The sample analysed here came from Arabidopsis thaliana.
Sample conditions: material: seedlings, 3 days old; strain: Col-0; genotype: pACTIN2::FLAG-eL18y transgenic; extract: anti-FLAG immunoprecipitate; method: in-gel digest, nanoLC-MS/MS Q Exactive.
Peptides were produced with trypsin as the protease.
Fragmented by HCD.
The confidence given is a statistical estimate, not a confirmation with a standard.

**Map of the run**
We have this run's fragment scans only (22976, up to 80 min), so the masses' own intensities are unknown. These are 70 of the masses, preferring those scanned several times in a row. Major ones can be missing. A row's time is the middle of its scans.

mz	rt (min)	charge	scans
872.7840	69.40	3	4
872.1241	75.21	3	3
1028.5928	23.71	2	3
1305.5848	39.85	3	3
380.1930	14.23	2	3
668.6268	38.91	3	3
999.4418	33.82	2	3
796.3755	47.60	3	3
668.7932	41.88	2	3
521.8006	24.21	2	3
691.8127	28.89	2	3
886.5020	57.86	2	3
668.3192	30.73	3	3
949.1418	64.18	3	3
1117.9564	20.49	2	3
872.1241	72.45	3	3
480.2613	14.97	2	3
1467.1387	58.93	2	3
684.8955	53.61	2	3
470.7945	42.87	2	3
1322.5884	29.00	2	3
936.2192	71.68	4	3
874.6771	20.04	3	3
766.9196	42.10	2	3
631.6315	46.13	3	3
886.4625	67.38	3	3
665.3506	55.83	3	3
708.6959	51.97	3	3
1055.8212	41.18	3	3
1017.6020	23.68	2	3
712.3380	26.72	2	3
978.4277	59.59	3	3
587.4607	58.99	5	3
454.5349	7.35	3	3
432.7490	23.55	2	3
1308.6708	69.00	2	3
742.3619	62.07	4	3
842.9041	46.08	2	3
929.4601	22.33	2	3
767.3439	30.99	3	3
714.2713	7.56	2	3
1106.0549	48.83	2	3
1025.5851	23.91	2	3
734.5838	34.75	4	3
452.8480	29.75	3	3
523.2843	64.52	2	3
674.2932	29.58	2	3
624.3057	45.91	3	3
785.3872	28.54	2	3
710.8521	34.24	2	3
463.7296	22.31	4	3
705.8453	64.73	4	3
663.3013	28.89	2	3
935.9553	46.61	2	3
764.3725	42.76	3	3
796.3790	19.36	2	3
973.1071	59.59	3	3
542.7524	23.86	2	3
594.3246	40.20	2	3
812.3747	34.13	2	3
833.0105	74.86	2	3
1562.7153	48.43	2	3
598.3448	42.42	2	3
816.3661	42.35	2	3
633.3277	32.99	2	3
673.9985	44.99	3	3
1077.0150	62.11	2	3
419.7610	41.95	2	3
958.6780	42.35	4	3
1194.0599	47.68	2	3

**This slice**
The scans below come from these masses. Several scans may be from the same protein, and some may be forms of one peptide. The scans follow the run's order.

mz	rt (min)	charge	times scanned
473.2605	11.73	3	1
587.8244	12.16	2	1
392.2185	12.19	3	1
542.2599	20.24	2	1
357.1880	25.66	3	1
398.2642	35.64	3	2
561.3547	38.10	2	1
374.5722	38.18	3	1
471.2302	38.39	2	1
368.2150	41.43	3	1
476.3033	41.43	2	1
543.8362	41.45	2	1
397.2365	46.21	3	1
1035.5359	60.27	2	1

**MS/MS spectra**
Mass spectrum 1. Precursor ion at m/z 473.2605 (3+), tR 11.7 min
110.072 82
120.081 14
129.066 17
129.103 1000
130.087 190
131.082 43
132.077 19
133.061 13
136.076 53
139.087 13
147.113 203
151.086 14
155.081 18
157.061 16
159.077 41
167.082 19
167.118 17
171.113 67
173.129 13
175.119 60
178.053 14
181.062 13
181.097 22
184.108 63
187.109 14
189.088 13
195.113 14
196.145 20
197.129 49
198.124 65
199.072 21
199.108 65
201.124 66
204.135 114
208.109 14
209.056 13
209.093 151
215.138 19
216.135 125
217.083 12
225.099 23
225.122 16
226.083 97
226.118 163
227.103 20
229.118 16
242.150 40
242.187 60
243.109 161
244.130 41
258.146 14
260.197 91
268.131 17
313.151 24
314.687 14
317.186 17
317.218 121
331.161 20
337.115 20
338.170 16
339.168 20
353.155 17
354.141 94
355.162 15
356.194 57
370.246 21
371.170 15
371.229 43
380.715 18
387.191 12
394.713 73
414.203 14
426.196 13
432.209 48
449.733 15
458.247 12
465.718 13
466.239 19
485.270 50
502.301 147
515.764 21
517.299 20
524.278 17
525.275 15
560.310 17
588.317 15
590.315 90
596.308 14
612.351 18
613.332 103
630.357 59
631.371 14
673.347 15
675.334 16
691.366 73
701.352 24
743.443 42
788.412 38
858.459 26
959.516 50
Candidate sequences:
1. DKSKTDLQNQLK	99%
From: Large ribosomal subunit protein uL29w (RPL35D, Q9LZ41)
Peak annotations: y1-H2O at 129.103, y1-NH3 at 130.087, y1 at 147.113, a2 at 216.135, b2-H2O at 226.118, b2-NH3 at 227.103, y2-H2O at 242.187, b2 at 244.130, y2 at 260.197, b3-H2O at 313.151, b3 at 331.161, b6^2 at 338.170, LQN internal at 356.194, y3-H2O at 370.246, QNQ internal at 371.170, y3-NH3 at 371.229, b7^2 at 394.713, SKTD internal at 432.209, b8-H2O^2 at 449.733, y4-NH3 at 485.270, y4 at 502.301, b9^2 at 515.764, b5 at 560.310, y5-NH3 at 613.332, y5 at 630.357, b6 at 675.334, y6 at 743.443, b7 at 788.412, y7 at 858.459, y8 at 959.516

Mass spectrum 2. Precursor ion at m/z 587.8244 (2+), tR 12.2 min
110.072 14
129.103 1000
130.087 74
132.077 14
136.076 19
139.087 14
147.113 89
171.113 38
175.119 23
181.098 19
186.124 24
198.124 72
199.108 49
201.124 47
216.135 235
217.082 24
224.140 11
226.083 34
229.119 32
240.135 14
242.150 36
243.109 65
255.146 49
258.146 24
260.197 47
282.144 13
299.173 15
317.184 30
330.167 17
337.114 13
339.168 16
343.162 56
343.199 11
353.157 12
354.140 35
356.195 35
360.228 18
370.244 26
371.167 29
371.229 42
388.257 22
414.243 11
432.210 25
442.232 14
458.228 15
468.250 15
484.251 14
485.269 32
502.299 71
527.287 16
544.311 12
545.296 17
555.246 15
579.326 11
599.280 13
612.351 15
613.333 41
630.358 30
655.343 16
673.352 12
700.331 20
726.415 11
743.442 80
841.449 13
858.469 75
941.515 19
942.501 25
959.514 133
Relative to scan 1, the neutral mass is about 243.13 Da lighter. Recurring here: that scan's y1, y2, y4, y5, y6, y7 and y8. Moved by the same mass: scan 1's b5 to 317.184 (b3 here), b6 to 432.210 (b4 here), b7 to 545.296 (b5 here).
Candidate sequences:
1. SKTDLQNQLK	99%
From: Large ribosomal subunit protein uL29w (RPL35D, Q9LZ41)
Peak annotations: y1-H2O at 129.103, y1-NH3 at 130.087, y1 at 147.113, b2-H2O at 198.124, b2-NH3 at 199.108, DL-CO internal at 201.124, b2 at 216.135, TD internal at 217.082, DL internal at 229.119, LQ internal at 242.150, QN internal at 243.109, y2 at 260.197, b3-H2O at 299.173, b3 at 317.184, TDL internal at 330.167, LQN internal at 356.195, y3-H2O at 370.244, QNQ internal at 371.167, y3-NH3 at 371.229, y3 at 388.257, b4 at 432.210, b8^2 at 458.228, LQNQ internal at 484.251, y4-NH3 at 485.269, y4 at 502.299, b5-H2O at 527.287, y9^2 at 544.311, b5 at 545.296, y5-NH3 at 613.333, y5 at 630.358, b6-H2O at 655.343, b6 at 673.352, y6-NH3 at 726.415, y6 at 743.442, y7-NH3 at 841.449, y7 at 858.469, y8-H2O at 941.515, y8 at 959.514

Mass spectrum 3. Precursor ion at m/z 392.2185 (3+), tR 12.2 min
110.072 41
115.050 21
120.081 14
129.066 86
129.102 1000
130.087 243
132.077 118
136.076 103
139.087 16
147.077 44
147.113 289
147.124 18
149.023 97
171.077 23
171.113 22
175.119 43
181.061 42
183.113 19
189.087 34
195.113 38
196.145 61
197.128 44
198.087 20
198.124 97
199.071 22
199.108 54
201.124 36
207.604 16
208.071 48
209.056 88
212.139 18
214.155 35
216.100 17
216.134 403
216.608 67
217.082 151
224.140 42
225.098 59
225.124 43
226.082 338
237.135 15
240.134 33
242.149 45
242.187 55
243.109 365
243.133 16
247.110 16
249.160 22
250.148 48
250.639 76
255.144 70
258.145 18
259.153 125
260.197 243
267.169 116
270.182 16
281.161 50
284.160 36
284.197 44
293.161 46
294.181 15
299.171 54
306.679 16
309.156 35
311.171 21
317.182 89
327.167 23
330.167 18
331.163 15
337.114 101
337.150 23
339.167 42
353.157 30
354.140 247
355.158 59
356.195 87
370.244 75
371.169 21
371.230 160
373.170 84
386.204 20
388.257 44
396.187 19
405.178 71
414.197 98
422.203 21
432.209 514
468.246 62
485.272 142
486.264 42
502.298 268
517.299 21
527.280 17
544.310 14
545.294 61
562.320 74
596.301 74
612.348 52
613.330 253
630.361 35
The same neutral mass as scan 2, at another charge and at about the same time. Recurring here: scan 2's b4, b5, y1, y2, y3, y4, y5 and y9^2.
Candidate sequences:
1. SKTDLQNQLK	99%
From: Large ribosomal subunit protein uL29w (RPL35D, Q9LZ41)
Peak annotations: y1-H2O at 129.102, y1-NH3 at 130.087, y1 at 147.113, b2-H2O at 198.124, b2-NH3 at 199.108, b4-H2O^2 at 207.604, b2 at 216.134, b4^2 at 216.608, y2-H2O at 242.187, y2 at 260.197, b3-H2O at 299.171, b3 at 317.182, TDL internal at 330.167, LQN internal at 356.195, y3-H2O at 370.244, QNQ internal at 371.169, y3-NH3 at 371.230, y3 at 388.257, b4-H2O at 414.197, b4 at 432.209, y4-NH3 at 485.272, y4 at 502.298, a5 at 517.299, b5-H2O at 527.280, y9^2 at 544.310, b5 at 545.294, y5-NH3 at 613.330, y5 at 630.361

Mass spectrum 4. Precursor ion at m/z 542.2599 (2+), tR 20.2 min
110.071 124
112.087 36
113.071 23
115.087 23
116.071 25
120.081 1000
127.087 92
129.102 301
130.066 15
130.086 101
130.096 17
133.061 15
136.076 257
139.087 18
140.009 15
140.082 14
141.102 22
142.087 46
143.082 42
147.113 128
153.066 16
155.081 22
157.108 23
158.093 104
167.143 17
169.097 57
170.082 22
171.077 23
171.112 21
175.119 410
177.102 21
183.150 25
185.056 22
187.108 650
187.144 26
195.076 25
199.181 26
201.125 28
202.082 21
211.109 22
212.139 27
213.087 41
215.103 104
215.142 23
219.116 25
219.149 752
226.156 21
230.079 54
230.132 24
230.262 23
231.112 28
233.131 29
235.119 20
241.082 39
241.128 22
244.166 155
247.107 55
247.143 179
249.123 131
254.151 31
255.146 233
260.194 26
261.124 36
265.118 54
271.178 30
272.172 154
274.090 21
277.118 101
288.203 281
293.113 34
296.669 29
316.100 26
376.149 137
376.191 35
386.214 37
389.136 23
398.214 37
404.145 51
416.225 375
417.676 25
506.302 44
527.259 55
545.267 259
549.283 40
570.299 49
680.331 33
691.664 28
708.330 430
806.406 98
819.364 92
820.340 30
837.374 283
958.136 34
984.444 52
Candidate sequences:
1. VFEYEGSPR	99%
From: Monodehydroascorbate reductase, chloroplastic/mitochondrial (MDAR5, P92947)
Peak annotations: immonium R-NH3 at 112.087, immonium F at 120.081, immonium Y at 136.076, y1-H2O at 157.108, y1-NH3 at 158.093, y1 at 175.119, a2 at 219.149, b2 at 247.143, FE-CO internal at 249.123, y2-NH3 at 255.146, EY-CO internal at 265.118, y2 at 272.172, FE internal at 277.118, EY internal at 293.113, b3 at 376.191, y4-H2O at 398.214, y4 at 416.225, y5-H2O at 527.259, y5 at 545.267, y6 at 708.330, y7-H2O at 819.364, y7-NH3 at 820.340, y7 at 837.374, y8 at 984.444

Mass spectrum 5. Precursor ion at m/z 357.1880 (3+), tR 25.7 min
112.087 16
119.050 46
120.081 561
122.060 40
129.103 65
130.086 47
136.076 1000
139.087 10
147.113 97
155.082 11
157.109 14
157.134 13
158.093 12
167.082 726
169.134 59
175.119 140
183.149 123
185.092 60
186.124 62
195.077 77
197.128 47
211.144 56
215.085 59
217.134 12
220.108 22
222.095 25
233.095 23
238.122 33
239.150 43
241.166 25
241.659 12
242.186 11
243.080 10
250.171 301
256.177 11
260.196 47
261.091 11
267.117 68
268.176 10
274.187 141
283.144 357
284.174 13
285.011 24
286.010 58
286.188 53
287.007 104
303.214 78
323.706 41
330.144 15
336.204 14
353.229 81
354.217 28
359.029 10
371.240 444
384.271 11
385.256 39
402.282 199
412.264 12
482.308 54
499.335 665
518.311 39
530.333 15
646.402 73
Candidate sequences:
1. EMYFPVRK	99%
From: Large ribosomal subunit protein uL29w (RPL35D, Q9LZ41)
Peak annotations: immonium R-NH3 at 112.087, immonium F at 120.081, y1-H2O at 129.103, y1-NH3 at 130.086, immonium Y at 136.076, y1 at 147.113, PV-CO internal at 169.134, PV internal at 197.128, a2 at 233.095, y4-NH3^2 at 241.659, b2-H2O at 243.080, y4^2 at 250.171, VR internal at 256.177, b2 at 261.091, y2-NH3 at 286.188, y2 at 303.214, y5^2 at 323.706, PVR internal at 353.229, y3-H2O at 384.271, y3-NH3 at 385.256, y3 at 402.282, y4-NH3 at 482.308, y4 at 499.335, y5 at 646.402

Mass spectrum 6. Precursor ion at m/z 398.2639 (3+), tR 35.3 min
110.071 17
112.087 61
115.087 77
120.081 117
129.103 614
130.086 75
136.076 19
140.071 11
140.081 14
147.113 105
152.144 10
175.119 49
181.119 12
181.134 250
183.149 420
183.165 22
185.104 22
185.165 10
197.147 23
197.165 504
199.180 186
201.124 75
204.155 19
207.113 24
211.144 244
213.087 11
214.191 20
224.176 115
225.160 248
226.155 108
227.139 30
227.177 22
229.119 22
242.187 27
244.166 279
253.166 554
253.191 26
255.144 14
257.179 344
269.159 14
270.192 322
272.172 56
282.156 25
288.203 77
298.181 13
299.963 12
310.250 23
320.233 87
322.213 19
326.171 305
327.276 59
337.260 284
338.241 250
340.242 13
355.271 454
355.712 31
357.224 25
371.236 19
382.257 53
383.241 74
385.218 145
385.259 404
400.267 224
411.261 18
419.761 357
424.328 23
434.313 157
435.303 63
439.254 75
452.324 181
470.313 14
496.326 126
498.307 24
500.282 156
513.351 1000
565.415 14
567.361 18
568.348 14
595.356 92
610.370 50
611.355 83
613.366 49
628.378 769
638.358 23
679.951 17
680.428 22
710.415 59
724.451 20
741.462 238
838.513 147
Candidate sequences:
1. KLLPLDLRPK	99%
From: Large ribosomal subunit protein uL29w (RPL35D, Q9LZ41) (or a close relative)
Peak annotations: immonium R-NH3 at 112.087, y1-H2O at 129.103, y1-NH3 at 130.086, y1 at 147.113, LP-CO internal at 183.149, LL-CO internal at 199.180, LD-CO internal at 201.124, LP internal at 211.144, a2 at 214.191, b2-H2O at 224.176, b2-NH3 at 225.160, y2-H2O at 226.155, y2-NH3 at 227.139, LL internal at 227.177, LD internal at 229.119, b2 at 242.187, y2 at 244.166, y4^2 at 257.179, LR internal at 270.192, PLD internal at 326.171, a3 at 327.276, b3-H2O at 337.260, b3-NH3 at 338.241, b3 at 355.271, y6^2 at 371.236, y3-H2O at 382.257, y3-NH3 at 383.241, DLR internal at 385.218, y3 at 400.267, y7^2 at 419.761, a4 at 424.328, b4-H2O at 434.313, LPLD internal at 439.254, b4 at 452.324, y4-NH3 at 496.326, LDLR internal at 498.307, y4 at 513.351, PLDLR internal at 595.356, y5-H2O at 610.370, y5-NH3 at 611.355, y5 at 628.378, b6 at 680.428, y6 at 741.462, y7 at 838.513

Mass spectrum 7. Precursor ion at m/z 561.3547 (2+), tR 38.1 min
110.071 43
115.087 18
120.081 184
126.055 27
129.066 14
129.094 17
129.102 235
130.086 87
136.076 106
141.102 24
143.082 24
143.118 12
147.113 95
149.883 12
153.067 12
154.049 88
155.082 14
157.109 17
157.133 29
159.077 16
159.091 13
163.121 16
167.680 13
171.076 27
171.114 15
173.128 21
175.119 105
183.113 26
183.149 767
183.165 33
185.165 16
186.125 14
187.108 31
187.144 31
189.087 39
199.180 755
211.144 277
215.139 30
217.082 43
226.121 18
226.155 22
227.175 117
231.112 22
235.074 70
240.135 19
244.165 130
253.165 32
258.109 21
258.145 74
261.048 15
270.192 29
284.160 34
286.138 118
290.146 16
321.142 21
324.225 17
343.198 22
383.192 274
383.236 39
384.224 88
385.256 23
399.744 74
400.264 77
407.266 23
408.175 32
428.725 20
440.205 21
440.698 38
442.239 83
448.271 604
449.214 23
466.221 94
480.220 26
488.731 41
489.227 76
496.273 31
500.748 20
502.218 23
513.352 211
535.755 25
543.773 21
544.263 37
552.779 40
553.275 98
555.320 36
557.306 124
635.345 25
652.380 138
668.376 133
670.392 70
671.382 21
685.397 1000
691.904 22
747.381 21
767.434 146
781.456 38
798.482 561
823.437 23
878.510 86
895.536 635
Compared with scan 6, the neutral mass is about 71.08 Da lighter. The peaks in common include scan 6's y1, y2, y3 and y4.
Candidate sequences:
1. LLPLD(+57.02)LRPK	90%
From: Large ribosomal subunit protein uL29w (RPL35D, Q9LZ41) (or a close relative)
Peak annotations: y1-H2O at 129.102, y1-NH3 at 130.086, y1 at 147.113, LP-CO internal at 183.149, a2 at 199.180, LP internal at 211.144, y2-H2O at 226.155, b2 at 227.175, y2 at 244.165, LD(+57.02)-CO internal at 258.145, LR internal at 270.192, LD(+57.02) internal at 286.138, b3 at 324.225, y5^2 at 343.198, PLD(+57.02) internal at 383.192, y3-NH3 at 383.236, y6^2 at 399.744, y3 at 400.264, D(+57.02)LR internal at 442.239, y7^2 at 448.271, LPLD(+57.02) internal at 496.273, y4 at 513.352, LD(+57.02)LR internal at 555.320, PLD(+57.02)LR internal at 652.380, y5-NH3 at 668.376, y5 at 685.397, y6-NH3 at 781.456, y6 at 798.482, y7-NH3 at 878.510, y7 at 895.536

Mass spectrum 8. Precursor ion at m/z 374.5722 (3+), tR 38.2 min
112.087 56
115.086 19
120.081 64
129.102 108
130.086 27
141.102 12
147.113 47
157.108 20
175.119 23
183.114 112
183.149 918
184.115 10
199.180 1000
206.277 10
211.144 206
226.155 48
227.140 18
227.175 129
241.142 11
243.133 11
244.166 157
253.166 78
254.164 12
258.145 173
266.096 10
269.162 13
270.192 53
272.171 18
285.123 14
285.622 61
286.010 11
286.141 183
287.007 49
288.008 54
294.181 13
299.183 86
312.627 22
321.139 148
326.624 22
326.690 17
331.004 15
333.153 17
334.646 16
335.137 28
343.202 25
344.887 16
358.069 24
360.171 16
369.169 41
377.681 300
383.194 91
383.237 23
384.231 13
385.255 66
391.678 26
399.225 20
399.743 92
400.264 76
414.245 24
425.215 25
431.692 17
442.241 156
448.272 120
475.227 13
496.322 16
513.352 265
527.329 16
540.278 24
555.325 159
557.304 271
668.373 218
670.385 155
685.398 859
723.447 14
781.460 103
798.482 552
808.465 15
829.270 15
Same neutral mass as scan 7, at another charge and at about the same time. Shared peaks include that scan's y2, y3, y4, y5, y5^2, y6, y6^2 and y7^2.
Candidate sequences:
1. LLPLD(+57.02)LRPK	90%
From: Large ribosomal subunit protein uL29w (RPL35D, Q9LZ41) (or a close relative)
Peak annotations: immonium R-NH3 at 112.087, y1-H2O at 129.102, y1-NH3 at 130.086, y1 at 147.113, LP-CO internal at 183.149, a2 at 199.180, LP internal at 211.144, y2-H2O at 226.155, y2-NH3 at 227.140, b2 at 227.175, y2 at 244.166, LD(+57.02)-CO internal at 258.145, LR internal at 270.192, LD(+57.02) internal at 286.141, y7^3 at 299.183, y5^2 at 343.202, PLD(+57.02) internal at 383.194, y3-NH3 at 383.237, LD(+57.02)L internal at 399.225, y6^2 at 399.743, y3 at 400.264, D(+57.02)LR internal at 442.241, y7^2 at 448.272, y4-NH3 at 496.322, y4 at 513.352, LD(+57.02)LR internal at 555.325, y5-NH3 at 668.373, y5 at 685.398, y6-NH3 at 781.460, y6 at 798.482

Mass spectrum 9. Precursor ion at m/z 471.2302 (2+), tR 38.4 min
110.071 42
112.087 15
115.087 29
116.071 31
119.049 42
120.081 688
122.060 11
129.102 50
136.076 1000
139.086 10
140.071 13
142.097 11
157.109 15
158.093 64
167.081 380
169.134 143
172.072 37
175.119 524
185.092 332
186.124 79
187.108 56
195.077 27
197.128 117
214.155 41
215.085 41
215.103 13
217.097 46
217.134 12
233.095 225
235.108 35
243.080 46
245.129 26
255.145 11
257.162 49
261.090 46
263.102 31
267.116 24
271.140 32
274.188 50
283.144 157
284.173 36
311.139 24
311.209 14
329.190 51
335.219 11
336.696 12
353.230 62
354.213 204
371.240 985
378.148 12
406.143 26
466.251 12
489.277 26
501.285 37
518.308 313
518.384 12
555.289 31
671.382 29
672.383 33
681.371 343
Relative to scan 5, this peptide measures about 128.10 Da lighter. Shared peaks include scan 5's b2. Moved by the same mass: scan 5's y2 to 175.119 (y1 here), y3 to 274.188 (y2 here), y4 to 371.240 (y3 here), y5 to 518.308 (y4 here).
Candidate sequences:
1. EMYFPVR	99%
From: Large ribosomal subunit protein uL29w (RPL35D, Q9LZ41)
Peak annotations: immonium R-NH3 at 112.087, immonium F at 120.081, immonium Y at 136.076, y1-H2O at 157.109, y1-NH3 at 158.093, PV-CO internal at 169.134, y1 at 175.119, PV internal at 197.128, FP-CO internal at 217.134, a2 at 233.095, b2-H2O at 243.080, FP internal at 245.129, y2-NH3 at 257.162, b2 at 261.090, y2 at 274.188, YF-CO internal at 283.144, YF internal at 311.139, y3-H2O at 353.230, y3-NH3 at 354.213, y3 at 371.240, b3-H2O at 406.143, y4-NH3 at 501.285, y4 at 518.308, y5 at 681.371

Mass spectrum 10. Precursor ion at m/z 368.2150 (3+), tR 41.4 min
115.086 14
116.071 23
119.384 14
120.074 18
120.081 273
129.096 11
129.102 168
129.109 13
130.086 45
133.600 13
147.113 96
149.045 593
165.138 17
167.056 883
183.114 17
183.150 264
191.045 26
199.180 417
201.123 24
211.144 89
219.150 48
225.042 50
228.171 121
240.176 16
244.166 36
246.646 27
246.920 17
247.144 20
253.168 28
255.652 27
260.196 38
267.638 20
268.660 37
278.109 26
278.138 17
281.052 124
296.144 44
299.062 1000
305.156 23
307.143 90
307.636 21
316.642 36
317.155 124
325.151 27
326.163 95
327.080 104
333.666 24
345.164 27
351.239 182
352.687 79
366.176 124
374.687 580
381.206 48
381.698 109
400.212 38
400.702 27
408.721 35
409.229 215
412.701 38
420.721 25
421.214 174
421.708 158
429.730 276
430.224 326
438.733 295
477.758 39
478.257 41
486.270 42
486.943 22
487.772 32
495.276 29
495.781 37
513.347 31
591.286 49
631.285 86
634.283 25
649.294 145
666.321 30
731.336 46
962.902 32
Compared with scan 8, the neutral mass is about 19.07 Da lighter. Recurring here: scan 8's y1, y2 and y4. Shifted by that mass, divided by the ion's charge: scan 8's y5 to 666.321, y5^2 to 333.666, y7^2 to 438.733.
Candidate sequences:
1. LLPLDLRPK plus a calcium ion in place of two protons (+37.947 Da), site not determined	85%
2. other	15%
From: Large ribosomal subunit protein uL29w (RPL35D, Q9LZ41) (or a close relative)
Peak annotations: y1-H2O at 129.102, y1-NH3 at 130.086, y1 at 147.113, a2 at 199.180, y2 at 244.166, y5-NH3^2 at 325.151, y5^2 at 333.666, y6-H2O^2 at 381.206, y6-NH3^2 at 381.698, y7-H2O^2 at 429.730, y7-NH3^2 at 430.224, y7^2 at 438.733, y8-H2O^2 at 486.270, y8^2 at 495.276, y4 at 513.347, y5-NH3 at 649.294, y5 at 666.321

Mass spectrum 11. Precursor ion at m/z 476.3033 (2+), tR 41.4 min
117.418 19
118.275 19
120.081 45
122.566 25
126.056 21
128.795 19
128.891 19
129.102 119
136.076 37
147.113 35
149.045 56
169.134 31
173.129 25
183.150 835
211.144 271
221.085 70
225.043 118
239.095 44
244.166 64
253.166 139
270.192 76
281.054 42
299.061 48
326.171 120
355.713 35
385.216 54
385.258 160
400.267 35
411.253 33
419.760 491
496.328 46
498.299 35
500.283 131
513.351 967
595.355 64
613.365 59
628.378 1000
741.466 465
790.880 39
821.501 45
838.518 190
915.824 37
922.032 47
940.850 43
Relative to scan 8, this peptide measures about 170.10 Da lighter. Recurring here: that scan's y1, y2, y3 and y4. Shifted by that mass: that scan's y6 to 628.378 (y5 here).
Candidate sequences:
1. LPLDLRPK	99%
From: Large ribosomal subunit protein uL29w (RPL35D, Q9LZ41) (or a close relative)
Peak annotations: y1-H2O at 129.102, y1 at 147.113, a2 at 183.150, b2 at 211.144, y2 at 244.166, LR internal at 270.192, PLD internal at 326.171, y3 at 400.267, y7-NH3^2 at 411.253, y7^2 at 419.760, y4-NH3 at 496.328, y4 at 513.351, PLDLR internal at 595.355, y5 at 628.378, y6 at 741.466, y7 at 838.518

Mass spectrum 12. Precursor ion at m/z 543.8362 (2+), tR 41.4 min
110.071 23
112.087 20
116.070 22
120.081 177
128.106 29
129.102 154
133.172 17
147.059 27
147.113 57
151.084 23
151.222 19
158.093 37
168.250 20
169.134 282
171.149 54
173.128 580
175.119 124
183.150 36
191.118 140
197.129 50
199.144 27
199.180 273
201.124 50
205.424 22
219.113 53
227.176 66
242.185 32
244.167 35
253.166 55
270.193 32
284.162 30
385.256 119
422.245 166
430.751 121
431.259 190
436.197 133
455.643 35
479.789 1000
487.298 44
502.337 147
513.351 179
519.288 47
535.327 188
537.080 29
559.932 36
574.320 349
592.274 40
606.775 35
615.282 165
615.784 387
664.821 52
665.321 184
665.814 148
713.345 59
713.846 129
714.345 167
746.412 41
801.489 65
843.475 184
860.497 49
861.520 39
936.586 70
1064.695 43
Compared with scan 8, the neutral mass is about 35.04 Da lighter. Shared peaks include that scan's b2, y1, y2 and y4. Moved by the same mass, divided by the ion's charge: that scan's y7^2 to 430.751.
Candidate sequences:
1. LLPLDLRPK with a sodium ion in place of a proton (+21.982 Da) (unlocalised)	90%
From: Large ribosomal subunit protein uL29w (RPL35D, Q9LZ41) (or a close relative)
Peak annotations: immonium R-NH3 at 112.087, y1-H2O at 129.102, y1 at 147.113, a2 at 199.180, b2 at 227.176, y2 at 244.167, y7-NH3^2 at 422.245, y7^2 at 430.751, y8^2 at 487.298, y4 at 513.351, prec-NH3^2 at 535.327, b5 at 574.320, y6-NH3 at 746.412, y7-NH3 at 843.475, y7 at 860.497

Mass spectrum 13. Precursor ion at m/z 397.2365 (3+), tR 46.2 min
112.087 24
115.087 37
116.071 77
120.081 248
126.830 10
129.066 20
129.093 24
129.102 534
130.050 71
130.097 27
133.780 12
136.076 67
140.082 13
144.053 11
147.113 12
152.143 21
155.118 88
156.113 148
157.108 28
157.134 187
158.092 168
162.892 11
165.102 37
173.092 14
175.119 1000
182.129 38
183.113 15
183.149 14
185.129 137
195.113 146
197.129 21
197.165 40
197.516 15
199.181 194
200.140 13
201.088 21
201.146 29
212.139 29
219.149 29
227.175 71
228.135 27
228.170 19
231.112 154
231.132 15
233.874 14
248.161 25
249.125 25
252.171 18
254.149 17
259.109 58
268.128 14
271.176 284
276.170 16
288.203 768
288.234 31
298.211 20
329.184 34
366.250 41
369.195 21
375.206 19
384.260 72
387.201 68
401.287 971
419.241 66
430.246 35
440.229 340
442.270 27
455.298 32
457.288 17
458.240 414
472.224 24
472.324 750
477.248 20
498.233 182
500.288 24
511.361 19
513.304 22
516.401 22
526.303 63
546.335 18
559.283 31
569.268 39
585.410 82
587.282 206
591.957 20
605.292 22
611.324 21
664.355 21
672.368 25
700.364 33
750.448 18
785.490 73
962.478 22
Candidate sequences:
1. EFKAELALLR	99%
From: Large ribosomal subunit protein uL29w (RPL35D, Q9LZ41) (or a close relative)
Peak annotations: immonium R-NH3 at 112.087, immonium F at 120.081, y1-H2O at 157.108, LA-CO internal at 157.134, y1-NH3 at 158.092, AE-CO internal at 173.092, y1 at 175.119, LA internal at 185.129, LL-CO internal at 199.181, KA internal at 200.140, AE internal at 201.088, y3^2 at 201.146, LL internal at 227.175, a2 at 249.125, b2-H2O at 259.109, y2-NH3 at 271.176, FK internal at 276.170, y2 at 288.203, LAL internal at 298.211, KAE internal at 329.184, y3-NH3 at 384.260, b3-H2O at 387.201, y3 at 401.287, y4-NH3 at 455.298, b4-H2O at 458.240, y4 at 472.324, y5 at 585.410, b5-H2O at 587.282, b5 at 605.292, b6-H2O at 700.364, y7 at 785.490

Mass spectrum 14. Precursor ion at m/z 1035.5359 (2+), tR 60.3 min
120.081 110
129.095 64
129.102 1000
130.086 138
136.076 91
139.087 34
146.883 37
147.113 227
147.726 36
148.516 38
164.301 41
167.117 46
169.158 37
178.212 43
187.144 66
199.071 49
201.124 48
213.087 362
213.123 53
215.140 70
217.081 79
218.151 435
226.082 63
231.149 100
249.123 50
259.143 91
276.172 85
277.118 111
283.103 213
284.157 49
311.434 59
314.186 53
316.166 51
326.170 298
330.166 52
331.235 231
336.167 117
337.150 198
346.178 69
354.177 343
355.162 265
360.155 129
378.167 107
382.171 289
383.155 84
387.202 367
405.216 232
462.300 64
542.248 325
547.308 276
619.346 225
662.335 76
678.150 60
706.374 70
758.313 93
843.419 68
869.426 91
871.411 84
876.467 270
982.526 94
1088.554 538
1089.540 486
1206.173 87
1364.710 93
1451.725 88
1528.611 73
Candidate sequences:
1. KFETLSYLPDLTDSELAK	99%
From: Ribulose bisphosphate carboxylase small subunit 1A, chloroplastic (RBCS-1A, P10795)
Peak annotations: immonium F at 120.081, y1-H2O at 129.102, y1-NH3 at 130.086, immonium Y at 136.076, y1 at 147.113, y2-NH3 at 201.124, y2 at 218.151, b2-NH3 at 259.143, b2 at 276.172, LPD internal at 326.170, DLT internal at 330.166, y3 at 331.235, FET-H2O internal at 360.155, FET internal at 378.167, b3-H2O at 387.202, b3 at 405.216, PDLTD internal at 542.248, y5 at 547.308, b5 at 619.346, y6 at 662.335, b6 at 706.374, y8 at 876.467, b8 at 982.526, y10 at 1088.554, y12 at 1364.710, y13 at 1451.725

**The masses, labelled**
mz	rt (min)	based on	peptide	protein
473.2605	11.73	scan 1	DKSKTDLQNQLK	RPL35D
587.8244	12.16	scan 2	SKTDLQNQLK	RPL35D
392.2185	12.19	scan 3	SKTDLQNQLK	RPL35D
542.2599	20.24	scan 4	VFEYEGSPR	MDAR5
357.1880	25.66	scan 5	EMYFPVRK	RPL35D
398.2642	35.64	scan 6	KLLPLDLRPK	RPL35D (or a close relative)
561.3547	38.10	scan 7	LLPLD(+57.02)LRPK	RPL35D (or a close relative)
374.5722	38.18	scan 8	LLPLD(+57.02)LRPK	RPL35D (or a close relative)
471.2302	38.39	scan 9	EMYFPVR	RPL35D
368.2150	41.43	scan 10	LLPLDLRPK, carrying a calcium ion in place of two protons (+37.947 Da) at an undetermined site	RPL35D (or a close relative)
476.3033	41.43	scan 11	LPLDLRPK	RPL35D (or a close relative)
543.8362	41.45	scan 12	LLPLDLRPK + a sodium ion in place of a proton (+21.982 Da) (site open)	RPL35D (or a close relative)
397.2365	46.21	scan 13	EFKAELALLR	RPL35D (or a close relative)
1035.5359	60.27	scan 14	KFETLSYLPDLTDSELAK	RBCS-1A

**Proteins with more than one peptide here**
- Scans 1, 2, 3, 5, 6, 7, 8, 9, 10, 11, 12 and 13: 8 peptides of Large ribosomal subunit protein uL29w (RPL35D, Q9LZ41). These scans cover residues 11-32, 77-86 and 111-118 of its 123 residues. 4 of the peptides could also come from a close relative.